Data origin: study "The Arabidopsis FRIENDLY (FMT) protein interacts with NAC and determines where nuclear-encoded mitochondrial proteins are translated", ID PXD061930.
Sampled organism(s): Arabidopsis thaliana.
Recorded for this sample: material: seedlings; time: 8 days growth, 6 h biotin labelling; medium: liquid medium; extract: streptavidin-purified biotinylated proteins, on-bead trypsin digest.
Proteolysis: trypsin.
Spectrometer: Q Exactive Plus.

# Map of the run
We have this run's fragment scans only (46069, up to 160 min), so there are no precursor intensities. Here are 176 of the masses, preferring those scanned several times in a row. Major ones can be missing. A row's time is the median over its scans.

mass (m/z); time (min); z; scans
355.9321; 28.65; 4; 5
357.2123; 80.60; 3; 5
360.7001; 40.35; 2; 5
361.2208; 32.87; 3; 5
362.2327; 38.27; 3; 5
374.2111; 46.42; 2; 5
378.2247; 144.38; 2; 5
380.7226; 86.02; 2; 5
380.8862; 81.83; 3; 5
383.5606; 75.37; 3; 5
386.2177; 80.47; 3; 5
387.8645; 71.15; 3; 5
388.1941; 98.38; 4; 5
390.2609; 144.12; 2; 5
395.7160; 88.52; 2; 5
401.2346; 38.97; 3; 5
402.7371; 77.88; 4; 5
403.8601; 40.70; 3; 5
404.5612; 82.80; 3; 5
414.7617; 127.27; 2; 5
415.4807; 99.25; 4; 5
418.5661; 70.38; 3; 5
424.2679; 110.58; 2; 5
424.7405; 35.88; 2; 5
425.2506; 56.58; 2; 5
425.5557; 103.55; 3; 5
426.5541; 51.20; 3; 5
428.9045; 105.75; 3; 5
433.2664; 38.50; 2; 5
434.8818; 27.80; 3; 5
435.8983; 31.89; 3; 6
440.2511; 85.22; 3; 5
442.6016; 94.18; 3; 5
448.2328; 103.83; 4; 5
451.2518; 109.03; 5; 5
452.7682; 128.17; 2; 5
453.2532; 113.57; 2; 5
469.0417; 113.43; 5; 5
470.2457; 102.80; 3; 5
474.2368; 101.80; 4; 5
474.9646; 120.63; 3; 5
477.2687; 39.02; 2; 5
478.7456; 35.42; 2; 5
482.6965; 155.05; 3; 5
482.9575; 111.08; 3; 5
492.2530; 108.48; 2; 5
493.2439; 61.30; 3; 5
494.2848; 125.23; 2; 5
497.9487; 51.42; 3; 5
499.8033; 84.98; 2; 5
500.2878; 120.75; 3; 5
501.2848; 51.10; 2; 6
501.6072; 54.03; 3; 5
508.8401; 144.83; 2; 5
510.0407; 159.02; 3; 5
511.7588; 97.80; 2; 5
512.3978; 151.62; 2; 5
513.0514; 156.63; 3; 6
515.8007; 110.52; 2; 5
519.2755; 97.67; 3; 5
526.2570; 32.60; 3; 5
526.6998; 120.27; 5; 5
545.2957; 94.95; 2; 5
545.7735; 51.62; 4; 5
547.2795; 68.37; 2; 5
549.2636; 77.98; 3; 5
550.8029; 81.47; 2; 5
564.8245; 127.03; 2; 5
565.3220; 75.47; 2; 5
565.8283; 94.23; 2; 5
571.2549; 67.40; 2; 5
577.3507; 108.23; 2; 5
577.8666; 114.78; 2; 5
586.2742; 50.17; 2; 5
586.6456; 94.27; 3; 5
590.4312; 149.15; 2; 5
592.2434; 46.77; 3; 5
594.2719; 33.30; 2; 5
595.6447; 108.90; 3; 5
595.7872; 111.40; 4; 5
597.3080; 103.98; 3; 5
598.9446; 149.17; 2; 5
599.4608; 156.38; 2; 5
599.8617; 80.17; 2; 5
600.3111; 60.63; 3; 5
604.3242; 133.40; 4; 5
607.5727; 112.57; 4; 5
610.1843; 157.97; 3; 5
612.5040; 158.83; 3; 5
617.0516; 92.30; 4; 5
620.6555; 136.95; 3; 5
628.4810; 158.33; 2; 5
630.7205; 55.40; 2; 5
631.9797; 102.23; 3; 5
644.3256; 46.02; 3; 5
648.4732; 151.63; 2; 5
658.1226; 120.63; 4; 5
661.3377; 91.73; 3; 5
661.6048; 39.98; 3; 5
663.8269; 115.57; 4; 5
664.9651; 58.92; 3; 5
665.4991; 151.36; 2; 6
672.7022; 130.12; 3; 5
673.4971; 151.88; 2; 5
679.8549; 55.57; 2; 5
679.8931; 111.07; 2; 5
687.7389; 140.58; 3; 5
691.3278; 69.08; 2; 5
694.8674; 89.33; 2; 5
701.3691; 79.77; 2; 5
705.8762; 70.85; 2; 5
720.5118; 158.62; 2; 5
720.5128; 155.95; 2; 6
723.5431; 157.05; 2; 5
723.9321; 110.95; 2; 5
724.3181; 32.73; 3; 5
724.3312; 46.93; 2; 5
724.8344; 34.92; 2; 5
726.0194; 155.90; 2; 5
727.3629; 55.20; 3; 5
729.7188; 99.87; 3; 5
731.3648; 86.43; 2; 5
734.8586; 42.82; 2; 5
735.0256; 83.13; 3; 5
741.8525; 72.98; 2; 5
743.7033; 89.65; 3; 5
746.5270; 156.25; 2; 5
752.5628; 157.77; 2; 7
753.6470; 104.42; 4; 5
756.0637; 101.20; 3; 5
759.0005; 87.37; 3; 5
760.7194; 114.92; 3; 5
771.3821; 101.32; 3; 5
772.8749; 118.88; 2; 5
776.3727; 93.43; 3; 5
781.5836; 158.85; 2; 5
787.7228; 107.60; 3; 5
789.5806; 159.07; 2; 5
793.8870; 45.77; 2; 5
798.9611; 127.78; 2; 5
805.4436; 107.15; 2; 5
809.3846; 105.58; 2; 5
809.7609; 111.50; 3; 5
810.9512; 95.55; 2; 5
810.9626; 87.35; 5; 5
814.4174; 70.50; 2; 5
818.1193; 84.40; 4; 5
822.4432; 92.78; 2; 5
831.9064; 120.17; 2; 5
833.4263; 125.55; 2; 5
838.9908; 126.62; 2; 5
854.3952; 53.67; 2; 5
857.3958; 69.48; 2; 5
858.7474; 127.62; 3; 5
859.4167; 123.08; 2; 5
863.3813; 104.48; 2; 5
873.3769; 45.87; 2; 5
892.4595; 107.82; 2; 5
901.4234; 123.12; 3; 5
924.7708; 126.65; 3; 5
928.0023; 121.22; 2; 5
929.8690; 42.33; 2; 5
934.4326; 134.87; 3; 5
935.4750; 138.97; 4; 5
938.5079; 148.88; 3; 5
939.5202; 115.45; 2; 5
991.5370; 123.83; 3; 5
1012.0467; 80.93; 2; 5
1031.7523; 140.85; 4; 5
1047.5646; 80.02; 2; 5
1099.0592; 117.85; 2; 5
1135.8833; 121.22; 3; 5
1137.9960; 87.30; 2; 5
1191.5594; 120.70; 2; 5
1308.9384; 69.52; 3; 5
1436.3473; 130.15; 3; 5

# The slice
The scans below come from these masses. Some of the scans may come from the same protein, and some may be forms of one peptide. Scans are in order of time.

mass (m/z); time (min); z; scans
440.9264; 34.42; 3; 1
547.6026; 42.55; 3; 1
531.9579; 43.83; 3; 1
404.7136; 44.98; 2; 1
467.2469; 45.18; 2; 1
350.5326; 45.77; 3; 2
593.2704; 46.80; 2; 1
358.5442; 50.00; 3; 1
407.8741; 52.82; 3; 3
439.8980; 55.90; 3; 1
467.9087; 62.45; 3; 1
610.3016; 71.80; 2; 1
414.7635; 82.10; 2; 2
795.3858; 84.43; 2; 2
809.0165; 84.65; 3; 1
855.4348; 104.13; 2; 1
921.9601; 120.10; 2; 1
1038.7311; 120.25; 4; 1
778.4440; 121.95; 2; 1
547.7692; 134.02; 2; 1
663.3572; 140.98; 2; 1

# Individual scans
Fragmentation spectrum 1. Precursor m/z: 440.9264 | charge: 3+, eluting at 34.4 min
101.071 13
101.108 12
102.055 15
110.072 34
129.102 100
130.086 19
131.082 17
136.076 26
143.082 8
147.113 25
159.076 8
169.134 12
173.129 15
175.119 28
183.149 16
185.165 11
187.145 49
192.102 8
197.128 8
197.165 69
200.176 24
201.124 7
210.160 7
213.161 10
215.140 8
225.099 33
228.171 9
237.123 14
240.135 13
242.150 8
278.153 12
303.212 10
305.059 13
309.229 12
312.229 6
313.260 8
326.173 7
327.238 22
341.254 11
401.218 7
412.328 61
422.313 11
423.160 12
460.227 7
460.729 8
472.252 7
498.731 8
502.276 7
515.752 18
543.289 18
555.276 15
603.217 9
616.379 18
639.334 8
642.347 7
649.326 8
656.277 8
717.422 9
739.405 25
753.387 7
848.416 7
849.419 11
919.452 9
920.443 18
Candidate: KPVEKPVAAPER
Match probability: 0.90
From: Nuclear transport factor 2 (NTF2) family protein with RNA binding (RRM-RBD-RNP motifs) domain-containing protein (At2g03640, F4IT98)
Peak annotations:
a1: 101.108
imm(E): 102.055
y1: 175.119
y3-18^2+: 192.102
y3: 401.218
y4: 472.252
y5: 543.289
y6: 642.347
y7: 739.405

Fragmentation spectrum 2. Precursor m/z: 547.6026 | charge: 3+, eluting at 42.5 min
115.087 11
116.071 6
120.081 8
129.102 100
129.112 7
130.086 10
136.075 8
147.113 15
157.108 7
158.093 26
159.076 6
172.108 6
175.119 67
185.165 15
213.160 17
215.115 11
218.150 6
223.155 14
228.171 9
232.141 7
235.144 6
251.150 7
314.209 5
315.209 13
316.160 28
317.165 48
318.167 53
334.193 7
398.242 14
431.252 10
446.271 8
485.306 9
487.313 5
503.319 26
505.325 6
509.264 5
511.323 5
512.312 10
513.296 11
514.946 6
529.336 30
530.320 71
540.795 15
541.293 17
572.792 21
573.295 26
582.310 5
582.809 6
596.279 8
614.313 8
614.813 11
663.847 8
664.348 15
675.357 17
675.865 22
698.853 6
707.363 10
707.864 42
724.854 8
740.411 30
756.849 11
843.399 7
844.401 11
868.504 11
Candidate: unknown

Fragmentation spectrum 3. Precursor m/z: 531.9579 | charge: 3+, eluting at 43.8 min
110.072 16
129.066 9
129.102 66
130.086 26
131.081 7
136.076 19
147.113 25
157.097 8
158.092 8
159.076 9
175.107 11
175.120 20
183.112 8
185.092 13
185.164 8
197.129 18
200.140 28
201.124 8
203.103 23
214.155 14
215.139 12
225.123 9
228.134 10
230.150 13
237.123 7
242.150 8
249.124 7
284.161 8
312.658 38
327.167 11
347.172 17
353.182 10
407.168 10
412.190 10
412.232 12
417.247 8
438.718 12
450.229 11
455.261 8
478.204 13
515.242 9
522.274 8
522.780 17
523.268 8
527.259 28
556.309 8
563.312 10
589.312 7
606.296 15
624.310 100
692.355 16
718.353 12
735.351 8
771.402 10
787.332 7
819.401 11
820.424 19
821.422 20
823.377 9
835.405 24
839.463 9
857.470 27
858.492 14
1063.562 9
Candidate: TTVTKPASAIPN(deam)GHAK
Match probability: 0.90
From: Nuclear transport factor 2 (NTF2) family protein with RNA binding (RRM-RBD-RNP motifs) domain-containing protein (At2g03640, F4IT98)
Peak annotations:
imm(H): 110.072
y1-18: 129.102
y1-17: 130.086
y1: 147.113
a2: 175.107
b2-18: 185.092
y2-18: 200.140
y2-17: 201.124
b2: 203.103
b3-18: 284.161
y6^2+: 312.658
PASA internal: 327.167
PN(deam)GH internal: 407.168
y4: 412.232
PN(deam)GHA internal: 478.204
y5: 527.259
y6: 624.310
b9-18: 839.463
b9: 857.470
y11: 1063.562

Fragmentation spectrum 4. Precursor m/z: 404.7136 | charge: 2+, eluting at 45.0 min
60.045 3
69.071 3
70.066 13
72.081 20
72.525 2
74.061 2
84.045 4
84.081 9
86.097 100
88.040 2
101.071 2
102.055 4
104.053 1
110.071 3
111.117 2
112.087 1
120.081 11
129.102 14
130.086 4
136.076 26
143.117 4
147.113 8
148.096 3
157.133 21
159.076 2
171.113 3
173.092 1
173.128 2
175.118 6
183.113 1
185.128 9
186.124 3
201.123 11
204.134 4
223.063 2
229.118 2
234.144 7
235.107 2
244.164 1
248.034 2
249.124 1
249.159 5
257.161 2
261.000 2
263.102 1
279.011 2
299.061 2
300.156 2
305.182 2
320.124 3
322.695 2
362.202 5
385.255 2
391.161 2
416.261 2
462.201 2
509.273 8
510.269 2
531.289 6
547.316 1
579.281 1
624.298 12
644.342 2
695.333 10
Candidate: LADFGASK
Match probability: 0.99
From: Mitogen-activated protein kinase kinase kinase 2 (ANP2, Q9FZ36) (or a close relative)
Peak annotations:
imm(S): 60.045
imm(K-17): 84.081
imm(L/I): 86.097
imm(D): 88.040
imm(F): 120.081
y1-18: 129.102
y1-17: 130.086
y1: 147.113
a2: 157.133
AS internal: 159.076
y4-17^2+: 173.092
b2: 185.128
y2: 234.144
DF-28 internal: 235.107
DF internal: 263.102
b3: 300.156
y3: 305.182
DFG internal: 320.124
y4: 362.202
ADFG internal: 391.161
y5: 509.273
y6: 624.298
y7: 695.333

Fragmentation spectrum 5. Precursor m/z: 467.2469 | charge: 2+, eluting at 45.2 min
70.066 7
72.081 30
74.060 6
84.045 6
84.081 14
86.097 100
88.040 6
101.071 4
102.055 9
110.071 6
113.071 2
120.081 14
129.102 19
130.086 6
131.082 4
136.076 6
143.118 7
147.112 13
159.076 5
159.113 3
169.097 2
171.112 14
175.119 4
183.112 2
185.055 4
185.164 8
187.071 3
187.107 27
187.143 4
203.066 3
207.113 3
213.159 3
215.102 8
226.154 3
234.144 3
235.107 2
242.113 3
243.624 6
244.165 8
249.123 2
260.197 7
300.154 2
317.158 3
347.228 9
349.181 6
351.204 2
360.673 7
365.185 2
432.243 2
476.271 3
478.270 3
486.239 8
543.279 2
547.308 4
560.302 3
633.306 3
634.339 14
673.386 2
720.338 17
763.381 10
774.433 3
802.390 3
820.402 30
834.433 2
Candidate: LGESAESLK
Match probability: 0.99
From: WPP domain-interacting tail-anchored protein 2 (WIT2, A8MQR0)
Peak annotations:
imm(E-18): 84.045
imm(K-17): 84.081
imm(L/I): 86.097
imm(E): 102.055
y1-18: 129.102
y1-17: 130.086
SA-28 internal: 131.082
a2: 143.118
y1: 147.112
SA internal: 159.076
b2: 171.112
GE internal: 187.071
y2: 260.197
b3: 300.154
y3: 347.228
y4: 476.271
y5: 547.308
y6: 634.339
y7: 763.381
y8-18: 802.390
y8: 820.402

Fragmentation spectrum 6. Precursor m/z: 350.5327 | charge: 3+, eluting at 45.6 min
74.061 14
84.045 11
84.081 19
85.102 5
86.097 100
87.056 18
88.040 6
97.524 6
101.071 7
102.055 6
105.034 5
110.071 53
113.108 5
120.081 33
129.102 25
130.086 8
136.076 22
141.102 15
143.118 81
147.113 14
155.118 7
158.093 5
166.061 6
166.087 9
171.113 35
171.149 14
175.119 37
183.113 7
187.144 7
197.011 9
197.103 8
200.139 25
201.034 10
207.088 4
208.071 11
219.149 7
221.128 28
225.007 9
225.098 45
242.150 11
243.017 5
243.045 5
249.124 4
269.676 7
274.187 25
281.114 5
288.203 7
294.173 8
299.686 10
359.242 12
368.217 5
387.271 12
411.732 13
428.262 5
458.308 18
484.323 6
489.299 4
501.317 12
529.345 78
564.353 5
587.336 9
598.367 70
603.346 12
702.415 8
Candidate: NLSHPNIVR
Match probability: 0.99
From: Mitogen-activated protein kinase kinase kinase 2 (ANP2, Q9FZ36) (or a close relative)
Peak annotations:
imm(L/I): 86.097
a1: 87.056
imm(H): 110.071
y1-17: 158.093
y1: 175.119
a2: 200.139
y2: 274.187
y5^2+: 299.686
y6^2+: 368.217
y3: 387.271
y7^2+: 411.732
y4: 501.317
y5: 598.367

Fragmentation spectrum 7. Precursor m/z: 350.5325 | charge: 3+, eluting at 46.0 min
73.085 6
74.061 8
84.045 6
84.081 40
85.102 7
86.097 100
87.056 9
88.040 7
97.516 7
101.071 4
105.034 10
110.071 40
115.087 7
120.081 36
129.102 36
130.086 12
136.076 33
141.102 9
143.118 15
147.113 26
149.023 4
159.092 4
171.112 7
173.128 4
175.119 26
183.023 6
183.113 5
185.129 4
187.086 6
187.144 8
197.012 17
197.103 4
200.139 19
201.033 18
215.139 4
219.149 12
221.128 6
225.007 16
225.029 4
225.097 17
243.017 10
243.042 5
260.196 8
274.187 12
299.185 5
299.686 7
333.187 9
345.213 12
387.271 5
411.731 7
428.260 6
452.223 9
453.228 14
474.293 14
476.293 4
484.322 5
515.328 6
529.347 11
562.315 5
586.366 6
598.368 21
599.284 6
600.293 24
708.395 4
Same precursor as scan 6 and at about the same time. Recurring here: that scan's y1, y2, y3, y5, y5^2+ and y7^2+.
Candidate: NLSHPNIVR
Match probability: 0.95
From: Mitogen-activated protein kinase kinase kinase 2 (ANP2, Q9FZ36) (or a close relative)
Peak annotations:
imm(L/I): 86.097
a1: 87.056
imm(H): 110.071
y1: 175.119
a2: 200.139
y2: 274.187
y5^2+: 299.686
y3: 387.271
y7^2+: 411.731
b4: 452.223
y5: 598.368

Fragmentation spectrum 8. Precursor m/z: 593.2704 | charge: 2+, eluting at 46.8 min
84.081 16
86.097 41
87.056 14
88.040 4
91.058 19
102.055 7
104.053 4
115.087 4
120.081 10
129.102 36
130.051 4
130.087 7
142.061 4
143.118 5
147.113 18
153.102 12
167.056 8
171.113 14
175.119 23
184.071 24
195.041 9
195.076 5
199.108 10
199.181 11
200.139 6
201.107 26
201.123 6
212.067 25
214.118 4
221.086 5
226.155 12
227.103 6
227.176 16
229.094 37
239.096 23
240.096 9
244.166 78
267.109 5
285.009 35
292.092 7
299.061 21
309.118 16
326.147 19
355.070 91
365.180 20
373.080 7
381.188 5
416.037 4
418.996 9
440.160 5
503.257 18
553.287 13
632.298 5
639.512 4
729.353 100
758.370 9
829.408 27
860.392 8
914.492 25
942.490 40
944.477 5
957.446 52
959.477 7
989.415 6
Candidate: NNPMPEGGVDR
Match probability: 0.99
From: Protein MEI2-like 4 (ML4, Q9LYN7)
Peak annotations:
a1: 87.056
imm(D): 88.040
imm(E): 102.055
imm(M): 104.053
y1: 175.119
b2-17: 212.067
GGV internal: 214.118
b2: 229.094
b3-17: 309.118
b3: 326.147
y7^2+: 365.180
b4-17: 440.160
y5: 503.257
y6: 632.298
y7: 729.353
y8: 860.392
y9: 957.446

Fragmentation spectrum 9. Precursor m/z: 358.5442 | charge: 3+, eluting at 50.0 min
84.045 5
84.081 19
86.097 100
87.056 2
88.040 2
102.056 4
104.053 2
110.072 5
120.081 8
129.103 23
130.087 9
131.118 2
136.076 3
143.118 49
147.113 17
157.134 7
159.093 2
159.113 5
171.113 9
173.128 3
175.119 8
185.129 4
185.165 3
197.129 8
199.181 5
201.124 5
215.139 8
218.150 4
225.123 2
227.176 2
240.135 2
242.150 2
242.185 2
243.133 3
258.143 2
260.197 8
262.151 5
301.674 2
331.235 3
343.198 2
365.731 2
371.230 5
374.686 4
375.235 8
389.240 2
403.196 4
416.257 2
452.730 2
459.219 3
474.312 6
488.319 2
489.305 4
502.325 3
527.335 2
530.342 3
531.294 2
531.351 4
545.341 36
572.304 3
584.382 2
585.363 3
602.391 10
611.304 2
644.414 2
Candidate: LKNTDLELK
Match probability: 0.75
Alternative assignments: SLKDQLEIK [0.25]
From: WPP domain-interacting tail-anchored protein 2 (WIT2, A8MQR0), if the peptide is right
Peak annotations, taking the likeliest candidate:
imm(E-18): 84.045
imm(K-17): 84.081
imm(L/I): 86.097
imm(N): 87.056
imm(D): 88.040
imm(E): 102.056
y1-18: 129.103
y1-17: 130.087
y1: 147.113
b2: 242.185
y2: 260.197
b6^2+: 343.198
y3-18: 371.230
y3: 389.240
KNTD internal: 459.219
y4: 502.325
b5: 572.304

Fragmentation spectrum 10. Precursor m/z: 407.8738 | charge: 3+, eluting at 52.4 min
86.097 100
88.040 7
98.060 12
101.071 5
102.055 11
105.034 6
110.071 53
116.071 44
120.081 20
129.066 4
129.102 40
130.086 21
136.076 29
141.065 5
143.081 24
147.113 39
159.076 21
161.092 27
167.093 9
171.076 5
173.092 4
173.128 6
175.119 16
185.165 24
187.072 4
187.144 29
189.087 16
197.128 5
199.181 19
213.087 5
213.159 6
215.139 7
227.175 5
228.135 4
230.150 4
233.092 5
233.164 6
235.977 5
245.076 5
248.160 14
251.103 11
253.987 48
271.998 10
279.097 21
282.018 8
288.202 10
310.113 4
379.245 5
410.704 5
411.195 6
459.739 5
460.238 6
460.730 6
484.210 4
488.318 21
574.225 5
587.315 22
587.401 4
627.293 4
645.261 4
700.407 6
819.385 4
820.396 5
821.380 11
Candidate: none found

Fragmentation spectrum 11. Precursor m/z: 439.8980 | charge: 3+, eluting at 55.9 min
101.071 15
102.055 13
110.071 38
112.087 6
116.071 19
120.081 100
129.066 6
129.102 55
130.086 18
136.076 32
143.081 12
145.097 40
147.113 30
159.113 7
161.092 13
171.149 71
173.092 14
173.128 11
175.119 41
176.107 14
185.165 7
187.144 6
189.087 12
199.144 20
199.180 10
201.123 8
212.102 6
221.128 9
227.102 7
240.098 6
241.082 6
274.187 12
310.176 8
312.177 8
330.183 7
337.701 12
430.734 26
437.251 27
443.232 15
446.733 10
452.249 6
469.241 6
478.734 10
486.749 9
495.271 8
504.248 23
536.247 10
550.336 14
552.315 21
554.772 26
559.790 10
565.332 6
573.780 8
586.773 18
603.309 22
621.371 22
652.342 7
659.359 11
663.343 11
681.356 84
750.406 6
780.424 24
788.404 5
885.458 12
Candidate: KDAAEHTLAAYK
Match probability: 0.90
From: 14-3-3-like protein GF14 omega (GRF2, Q01525)
Peak annotations:
imm(E): 102.055
imm(H): 110.071
y1-18: 129.102
y1-17: 130.086
imm(Y): 136.076
y1: 147.113
b2-17: 227.102
y2: 310.176
y4: 452.249
b9^2+: 469.241
y5: 565.332

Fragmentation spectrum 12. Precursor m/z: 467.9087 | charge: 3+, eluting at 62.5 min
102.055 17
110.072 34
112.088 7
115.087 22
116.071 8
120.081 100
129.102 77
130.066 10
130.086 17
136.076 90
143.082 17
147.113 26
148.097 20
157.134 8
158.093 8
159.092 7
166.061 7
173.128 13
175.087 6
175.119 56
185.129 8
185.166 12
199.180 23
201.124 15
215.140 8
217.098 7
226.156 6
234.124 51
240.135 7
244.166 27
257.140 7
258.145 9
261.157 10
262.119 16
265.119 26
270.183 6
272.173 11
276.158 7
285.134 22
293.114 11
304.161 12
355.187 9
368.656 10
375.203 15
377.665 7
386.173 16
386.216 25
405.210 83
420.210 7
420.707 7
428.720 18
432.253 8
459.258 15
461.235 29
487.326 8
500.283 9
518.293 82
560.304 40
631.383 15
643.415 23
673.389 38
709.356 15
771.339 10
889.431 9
Candidate: FHKENDLLTER
Match probability: 0.99
From: Filament-like plant protein 4 (FPP4, Q0WSY2)
Peak annotations:
imm(E): 102.055
imm(H): 110.072
imm(R-17): 112.088
imm(F): 120.081
y1-17: 158.093
y1: 175.119
a2: 257.140
b2: 285.134
y2: 304.161
b6-17^2+: 377.665
b6^2+: 386.173
y3: 405.210
y4-18: 500.283
y4: 518.293
y5: 631.383
b6: 771.339

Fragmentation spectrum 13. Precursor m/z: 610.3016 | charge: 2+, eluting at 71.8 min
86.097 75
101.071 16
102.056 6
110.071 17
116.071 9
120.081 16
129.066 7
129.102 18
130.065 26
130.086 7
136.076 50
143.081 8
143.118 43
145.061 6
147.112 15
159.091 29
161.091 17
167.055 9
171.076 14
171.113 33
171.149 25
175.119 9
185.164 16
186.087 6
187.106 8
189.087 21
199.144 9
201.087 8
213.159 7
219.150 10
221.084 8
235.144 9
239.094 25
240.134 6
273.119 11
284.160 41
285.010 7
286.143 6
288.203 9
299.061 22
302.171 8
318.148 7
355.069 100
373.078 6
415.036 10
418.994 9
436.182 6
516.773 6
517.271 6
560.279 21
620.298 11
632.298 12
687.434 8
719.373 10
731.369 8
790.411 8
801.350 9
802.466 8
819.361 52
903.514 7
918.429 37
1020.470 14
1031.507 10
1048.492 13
Candidate: VAEEAVTGWEK as its M+1 isotope
Match probability: 0.80
From: Filament-like plant protein 4 (FPP4, Q0WSY2), if the peptide is right
Peak annotations:
imm(E): 102.056
y1-18: 129.102
y1-17: 130.086
a2: 143.118
y1: 147.112
imm(W): 159.091
b2: 171.113
y5: 620.298
y6: 719.373
y7: 790.411
y9: 1048.492

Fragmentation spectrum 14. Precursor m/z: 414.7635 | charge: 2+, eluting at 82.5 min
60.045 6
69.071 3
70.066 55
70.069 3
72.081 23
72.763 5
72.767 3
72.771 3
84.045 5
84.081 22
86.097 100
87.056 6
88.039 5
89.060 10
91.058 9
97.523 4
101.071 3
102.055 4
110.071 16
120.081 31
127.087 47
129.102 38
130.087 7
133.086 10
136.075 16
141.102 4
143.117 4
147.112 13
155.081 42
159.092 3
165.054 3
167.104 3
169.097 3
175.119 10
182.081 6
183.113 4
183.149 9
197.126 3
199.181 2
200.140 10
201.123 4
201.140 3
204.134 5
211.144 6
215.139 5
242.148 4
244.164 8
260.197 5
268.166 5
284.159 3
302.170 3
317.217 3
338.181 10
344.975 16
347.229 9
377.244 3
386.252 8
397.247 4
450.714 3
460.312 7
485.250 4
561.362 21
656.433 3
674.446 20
Candidate: GPLTLSLK
Match probability: 0.99
From: RNA demethylase ALKBH10B (ALKBH10B, Q9ZT92)
Peak annotations:
imm(S): 60.045
imm(P): 70.066
imm(K-17): 84.081
imm(L/I): 86.097
a2: 127.087
y1-18: 129.102
y1-17: 130.087
y1: 147.112
b2: 155.081
LS-18 internal: 183.113
PL-28 internal: 183.149
LS internal: 201.123
PL internal: 211.144
LT internal: 215.139
y2: 260.197
b3: 268.166
TLS-18 internal: 284.159
TLS internal: 302.170
y3: 347.229
y7-18^2+: 377.244
y7^2+: 386.252
y4: 460.312
y5: 561.362
y6-18: 656.433
y6: 674.446

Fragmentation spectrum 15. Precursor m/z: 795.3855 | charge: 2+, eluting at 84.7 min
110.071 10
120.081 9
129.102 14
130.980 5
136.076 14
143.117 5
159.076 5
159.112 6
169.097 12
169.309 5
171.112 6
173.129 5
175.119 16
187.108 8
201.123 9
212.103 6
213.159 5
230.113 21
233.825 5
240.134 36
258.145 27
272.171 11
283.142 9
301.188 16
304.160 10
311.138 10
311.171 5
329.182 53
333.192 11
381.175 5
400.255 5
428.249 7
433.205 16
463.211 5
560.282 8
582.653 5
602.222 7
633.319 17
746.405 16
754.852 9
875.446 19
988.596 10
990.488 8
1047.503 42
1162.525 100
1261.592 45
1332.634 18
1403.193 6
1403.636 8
Candidate: VSAAVDGDELTVEER
Match probability: 0.99
From: 14-3-3-like protein GF14 omega (GRF2, Q01525)
Peak annotations:
AV-28 internal: 143.117
SA internal: 159.076
a2: 159.112
b2-18: 169.097
AV internal: 171.112
TV-28 internal: 173.129
y1: 175.119
b2: 187.108
TV internal: 201.123
SAA-18 internal: 212.103
SAA internal: 230.113
b3-18: 240.134
b3: 258.145
a4: 301.188
y2: 304.160
b4-18: 311.171
b4: 329.182
a5: 400.255
b5: 428.249
y3: 433.205
y5: 633.319
y6: 746.405
y7: 875.446
y8: 990.488
y9: 1047.503
y10: 1162.525
y11: 1261.592
y12: 1332.634

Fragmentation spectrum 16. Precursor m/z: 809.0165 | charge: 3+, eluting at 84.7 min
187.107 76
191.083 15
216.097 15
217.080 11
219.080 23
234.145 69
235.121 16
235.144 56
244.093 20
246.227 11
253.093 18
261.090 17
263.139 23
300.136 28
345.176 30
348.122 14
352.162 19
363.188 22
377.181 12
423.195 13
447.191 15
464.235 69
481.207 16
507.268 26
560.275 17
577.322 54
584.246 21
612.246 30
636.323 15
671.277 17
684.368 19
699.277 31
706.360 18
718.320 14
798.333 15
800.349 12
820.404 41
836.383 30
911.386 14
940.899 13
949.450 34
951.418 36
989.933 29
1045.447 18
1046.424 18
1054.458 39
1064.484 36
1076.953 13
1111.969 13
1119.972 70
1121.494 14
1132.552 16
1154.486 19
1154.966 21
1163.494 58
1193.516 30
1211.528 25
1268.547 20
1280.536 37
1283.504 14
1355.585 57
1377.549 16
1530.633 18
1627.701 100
Candidate: VSMEVDHPSYSEDENELTESK
Match probability: 0.99
From: Mitogen-activated protein kinase kinase kinase 2 (ANP2, Q9FZ36)
Peak annotations:
b2: 187.107
SM-28 internal: 191.083
EN-28 internal: 216.097
SE internal: 217.080
SM internal: 219.080
y2: 234.145
HP internal: 235.121
EN internal: 244.093
DH internal: 253.093
ME internal: 261.090
b3-18: 300.136
y3-18: 345.176
SME internal: 348.122
VDH internal: 352.162
y3: 363.188
b4: 447.191
y4: 464.235
EVDH internal: 481.207
y5: 577.322
y6: 706.360
b7: 798.333
y7: 820.404
y8: 949.450
y17^2+: 989.933
y18-18^2+: 1045.447
y18^2+: 1054.458
y9: 1064.484
y19^2+: 1119.972
y20-18^2+: 1154.486
y20-17^2+: 1154.966
y20^2+: 1163.494
y10: 1193.516
y11: 1280.536
y13: 1530.633
y14: 1627.701
Looks chimeric with: YVSGPYDAEEGFQR, charge 2, m/z 809.36; its peaks: b2 263.139, y4 507.268, y8 951.418, y10 1211.528, y11 1268.547, y12 1355.585

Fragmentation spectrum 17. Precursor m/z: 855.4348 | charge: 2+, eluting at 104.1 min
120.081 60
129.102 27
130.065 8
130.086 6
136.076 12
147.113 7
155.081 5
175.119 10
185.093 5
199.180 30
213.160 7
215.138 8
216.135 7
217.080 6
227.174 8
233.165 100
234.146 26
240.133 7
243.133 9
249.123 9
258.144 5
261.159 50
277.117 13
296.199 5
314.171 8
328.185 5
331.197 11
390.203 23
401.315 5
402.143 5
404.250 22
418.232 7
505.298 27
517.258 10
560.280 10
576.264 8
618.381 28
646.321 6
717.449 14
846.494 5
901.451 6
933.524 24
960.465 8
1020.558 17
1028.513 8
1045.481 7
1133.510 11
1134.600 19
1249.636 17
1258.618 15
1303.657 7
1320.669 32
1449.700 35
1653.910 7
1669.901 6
Candidate: FLEADNSSEVLTGISK
Match probability: 0.99
From: WPP domain-interacting tail-anchored protein 2 (WIT2, A8MQR0)
Peak annotations:
imm(F): 120.081
y1-18: 129.102
y1-17: 130.086
y1: 147.113
VL internal: 213.160
LT internal: 215.138
y2-18: 216.135
SE internal: 217.080
a2: 233.165
y2: 234.146
GIS-18 internal: 240.133
LE internal: 243.133
GIS internal: 258.144
b2: 261.159
LEA internal: 314.171
b3: 390.203
y4: 404.250
y5: 505.298
b5: 576.264
y6: 618.381
y7: 717.449
y8: 846.494
y9: 933.524
y10: 1020.558
y11: 1134.600
y12: 1249.636
y13: 1320.669
y14: 1449.700

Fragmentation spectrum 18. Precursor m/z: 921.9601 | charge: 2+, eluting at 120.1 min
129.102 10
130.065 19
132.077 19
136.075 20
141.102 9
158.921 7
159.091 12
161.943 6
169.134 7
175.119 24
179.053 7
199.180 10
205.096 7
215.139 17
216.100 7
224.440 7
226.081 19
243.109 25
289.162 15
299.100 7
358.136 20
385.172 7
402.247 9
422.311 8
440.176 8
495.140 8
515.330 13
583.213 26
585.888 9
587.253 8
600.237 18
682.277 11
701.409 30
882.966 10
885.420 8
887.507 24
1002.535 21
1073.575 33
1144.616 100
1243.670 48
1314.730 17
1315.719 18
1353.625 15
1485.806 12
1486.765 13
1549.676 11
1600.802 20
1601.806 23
Candidate: NQDGNAVAADSVWLLNR
Match probability: 0.99
From: Fe(3+)-Zn(2+) purple acid phosphatase 12 (PAP12, Q38924)
Peak annotations:
imm(W): 159.091
y1: 175.119
b2-17: 226.081
b2: 243.109
y2: 289.162
b3: 358.136
y3: 402.247
y4: 515.330
b6-17: 583.213
b6: 600.237
b7-17: 682.277
y5: 701.409
y7: 887.507
y8: 1002.535
y9: 1073.575
y10: 1144.616
y11: 1243.670
y12: 1314.730
y15: 1600.802
y15 M+1: 1601.806

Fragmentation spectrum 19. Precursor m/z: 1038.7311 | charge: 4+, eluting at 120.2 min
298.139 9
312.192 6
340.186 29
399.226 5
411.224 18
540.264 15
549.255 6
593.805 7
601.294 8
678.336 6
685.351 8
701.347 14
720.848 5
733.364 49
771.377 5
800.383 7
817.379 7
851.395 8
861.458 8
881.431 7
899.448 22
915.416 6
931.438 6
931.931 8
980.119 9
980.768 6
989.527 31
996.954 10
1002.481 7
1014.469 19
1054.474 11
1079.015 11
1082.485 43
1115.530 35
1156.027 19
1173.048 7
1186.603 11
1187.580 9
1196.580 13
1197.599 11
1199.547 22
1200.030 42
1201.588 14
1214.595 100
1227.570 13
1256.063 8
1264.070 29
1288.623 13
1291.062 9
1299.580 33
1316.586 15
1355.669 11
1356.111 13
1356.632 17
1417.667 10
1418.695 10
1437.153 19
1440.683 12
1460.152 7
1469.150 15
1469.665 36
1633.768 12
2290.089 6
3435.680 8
Candidate: no confident match

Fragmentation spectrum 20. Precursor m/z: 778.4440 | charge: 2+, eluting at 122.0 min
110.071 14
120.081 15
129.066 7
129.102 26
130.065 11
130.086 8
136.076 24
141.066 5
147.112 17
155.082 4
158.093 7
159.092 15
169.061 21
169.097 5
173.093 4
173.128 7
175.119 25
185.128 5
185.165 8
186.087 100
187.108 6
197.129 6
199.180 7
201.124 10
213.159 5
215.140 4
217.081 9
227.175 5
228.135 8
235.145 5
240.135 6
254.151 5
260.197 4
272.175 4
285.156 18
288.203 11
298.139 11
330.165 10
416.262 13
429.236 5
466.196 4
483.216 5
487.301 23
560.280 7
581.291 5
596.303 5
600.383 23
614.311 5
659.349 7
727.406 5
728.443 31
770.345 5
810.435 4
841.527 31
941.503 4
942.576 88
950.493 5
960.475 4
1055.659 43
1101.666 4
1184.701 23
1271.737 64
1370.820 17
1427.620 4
Candidate: GQVSEITLQLAQLR
Match probability: 0.99
From: WPP domain-interacting tail-anchored protein 2 (WIT2, A8MQR0)
Peak annotations:
a2: 158.093
b2-17: 169.061
VS-18 internal: 169.097
y1: 175.119
LA internal: 185.128
b2: 186.087
VS internal: 187.108
IT-18 internal: 197.129
IT internal: 215.140
SE internal: 217.081
QV internal: 228.135
b3: 285.156
y2: 288.203
SEI internal: 330.165
y3: 416.262
VSEI internal: 429.236
b5-18: 483.216
y4: 487.301
b6-18: 596.303
y5: 600.383
b6: 614.311
y6: 728.443
b8-18: 810.435
y7: 841.527
y8: 942.576
y9: 1055.659
y10: 1184.701
y11: 1271.737

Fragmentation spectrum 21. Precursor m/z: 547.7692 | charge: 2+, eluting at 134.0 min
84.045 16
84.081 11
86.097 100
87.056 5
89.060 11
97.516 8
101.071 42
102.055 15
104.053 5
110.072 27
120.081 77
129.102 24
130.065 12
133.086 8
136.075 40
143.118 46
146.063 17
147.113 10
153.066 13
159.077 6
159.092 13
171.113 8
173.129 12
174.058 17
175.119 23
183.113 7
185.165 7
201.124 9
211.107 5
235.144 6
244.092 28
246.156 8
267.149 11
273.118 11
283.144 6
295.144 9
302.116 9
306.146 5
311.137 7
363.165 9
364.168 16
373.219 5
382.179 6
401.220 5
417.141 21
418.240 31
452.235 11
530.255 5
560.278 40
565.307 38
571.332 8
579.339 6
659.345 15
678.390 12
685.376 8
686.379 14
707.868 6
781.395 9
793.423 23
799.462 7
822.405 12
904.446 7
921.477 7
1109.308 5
Candidate: (ac)-MQDLFGSVR
Match probability: 0.99
From: Mitogen-activated protein kinase kinase kinase 2 (ANP2, Q9FZ36)
Peak annotations:
imm(Q-17): 84.045
imm(L/I): 86.097
imm(Q): 101.071
imm(M): 104.053
imm(F): 120.081
a1: 146.063
b1: 174.058
y1: 175.119
b2: 302.116
b3: 417.141
y4: 418.240
y8-18^2+: 452.235
y5: 565.307
y6: 678.390
y7: 793.423
y8-17: 904.446
y8: 921.477

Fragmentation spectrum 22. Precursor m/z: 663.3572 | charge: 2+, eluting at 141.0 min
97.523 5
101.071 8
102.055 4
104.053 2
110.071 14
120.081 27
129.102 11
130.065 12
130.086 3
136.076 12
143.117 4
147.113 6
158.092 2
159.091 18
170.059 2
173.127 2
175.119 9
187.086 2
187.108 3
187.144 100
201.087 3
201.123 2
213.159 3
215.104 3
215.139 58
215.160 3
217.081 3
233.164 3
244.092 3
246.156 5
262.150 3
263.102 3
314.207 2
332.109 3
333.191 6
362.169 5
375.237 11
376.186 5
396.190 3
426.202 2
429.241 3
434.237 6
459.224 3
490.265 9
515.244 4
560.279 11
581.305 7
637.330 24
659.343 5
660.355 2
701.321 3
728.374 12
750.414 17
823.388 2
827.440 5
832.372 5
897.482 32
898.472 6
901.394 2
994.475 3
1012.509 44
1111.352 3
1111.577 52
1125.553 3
Candidate: TLVDFLFDLSR
Match probability: 0.99
From: Filament-like plant protein 4 (FPP4, Q0WSY2)
Peak annotations:
imm(F): 120.081
y1-17: 158.092
LS-28 internal: 173.127
y1: 175.119
VD-28 internal: 187.108
a2: 187.144
LS internal: 201.123
LV internal: 213.159
VD internal: 215.104
b2: 215.139
y2: 262.150
DF internal: 263.102
b3: 314.207
VDF internal: 362.169
y3: 375.237
DFL internal: 376.186
y4: 490.265
y5: 637.330
y6: 750.414
y7: 897.482
y8: 1012.509
y9: 1111.577

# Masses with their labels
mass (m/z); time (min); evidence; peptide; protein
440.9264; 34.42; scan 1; KPVEKPVAAPER; Nuclear transport factor 2 (NTF2) family protein with RNA binding (RRM-RBD-RNP motifs) domain-containing protein (F4IT98)
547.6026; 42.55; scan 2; no label; -
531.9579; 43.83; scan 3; TTVTKPASAIPN(deam)GHAK; Nuclear transport factor 2 (NTF2) family protein with RNA binding (RRM-RBD-RNP motifs) domain-containing protein (F4IT98)
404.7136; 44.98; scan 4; LADFGASK; ANP2 (or a close relative)
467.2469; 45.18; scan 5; LGESAESLK; WIT2
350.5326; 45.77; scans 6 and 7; NLSHPNIVR; ANP2 (or a close relative)
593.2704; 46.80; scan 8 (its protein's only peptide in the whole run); NNPMPEGGVDR; ML4 (rests on one peptide)
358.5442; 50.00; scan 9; LKNTDLELK (uncertain); WIT2, if the peptide is right
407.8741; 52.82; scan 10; no label; -
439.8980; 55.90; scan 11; KDAAEHTLAAYK; GRF2
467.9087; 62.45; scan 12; FHKENDLLTER; FPP4
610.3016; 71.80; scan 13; VAEEAVTGWEK as its M+1 isotope (uncertain); FPP4, if the peptide is right
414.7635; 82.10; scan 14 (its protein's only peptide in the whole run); GPLTLSLK; ALKBH10B (rests on one peptide)
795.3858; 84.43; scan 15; VSAAVDGDELTVEER; GRF2
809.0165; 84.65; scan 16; VSMEVDHPSYSEDENELTESK; ANP2
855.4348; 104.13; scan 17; FLEADNSSEVLTGISK; WIT2
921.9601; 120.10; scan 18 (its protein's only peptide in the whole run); NQDGNAVAADSVWLLNR; PAP12 (rests on one peptide)
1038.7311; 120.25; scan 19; no label; -
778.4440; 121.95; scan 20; GQVSEITLQLAQLR; WIT2
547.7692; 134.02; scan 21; (ac)-MQDLFGSVR; ANP2
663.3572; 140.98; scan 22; TLVDFLFDLSR; FPP4

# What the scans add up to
- Scans 1 and 3: 2 peptides of Nuclear transport factor 2 (NTF2) family protein with RNA binding (RRM-RBD-RNP motifs) domain-containing protein (At2g03640, F4IT98). These scans cover residues 173-188 and 242-253 of its 453 residues.
- Scans 4, 6, 7, 16 and 21: 4 peptides of Mitogen-activated protein kinase kinase kinase 2 (ANP2, Q9FZ36). These scans cover residues 1-9, 127-135, 212-219 and 468-488 of its 651 residues. 2 of the peptides could also come from a close relative.
- Scans 5, 17 and 20: 3 peptides of WPP domain-interacting tail-anchored protein 2 (WIT2, A8MQR0). These scans cover residues 124-132, 136-149 and 237-252 of its 627 residues. Scan 9 may belong here too.
- Scans 11 and 15: 2 peptides of 14-3-3-like protein GF14 omega (GRF2, Q01525). These scans cover residues 31-45 and 145-156 of its 259 residues.
- Scans 12 and 22: 2 peptides of Filament-like plant protein 4 (FPP4, Q0WSY2). These scans cover residues 350-360 and 637-647 of its 982 residues. Scan 13 may belong here too.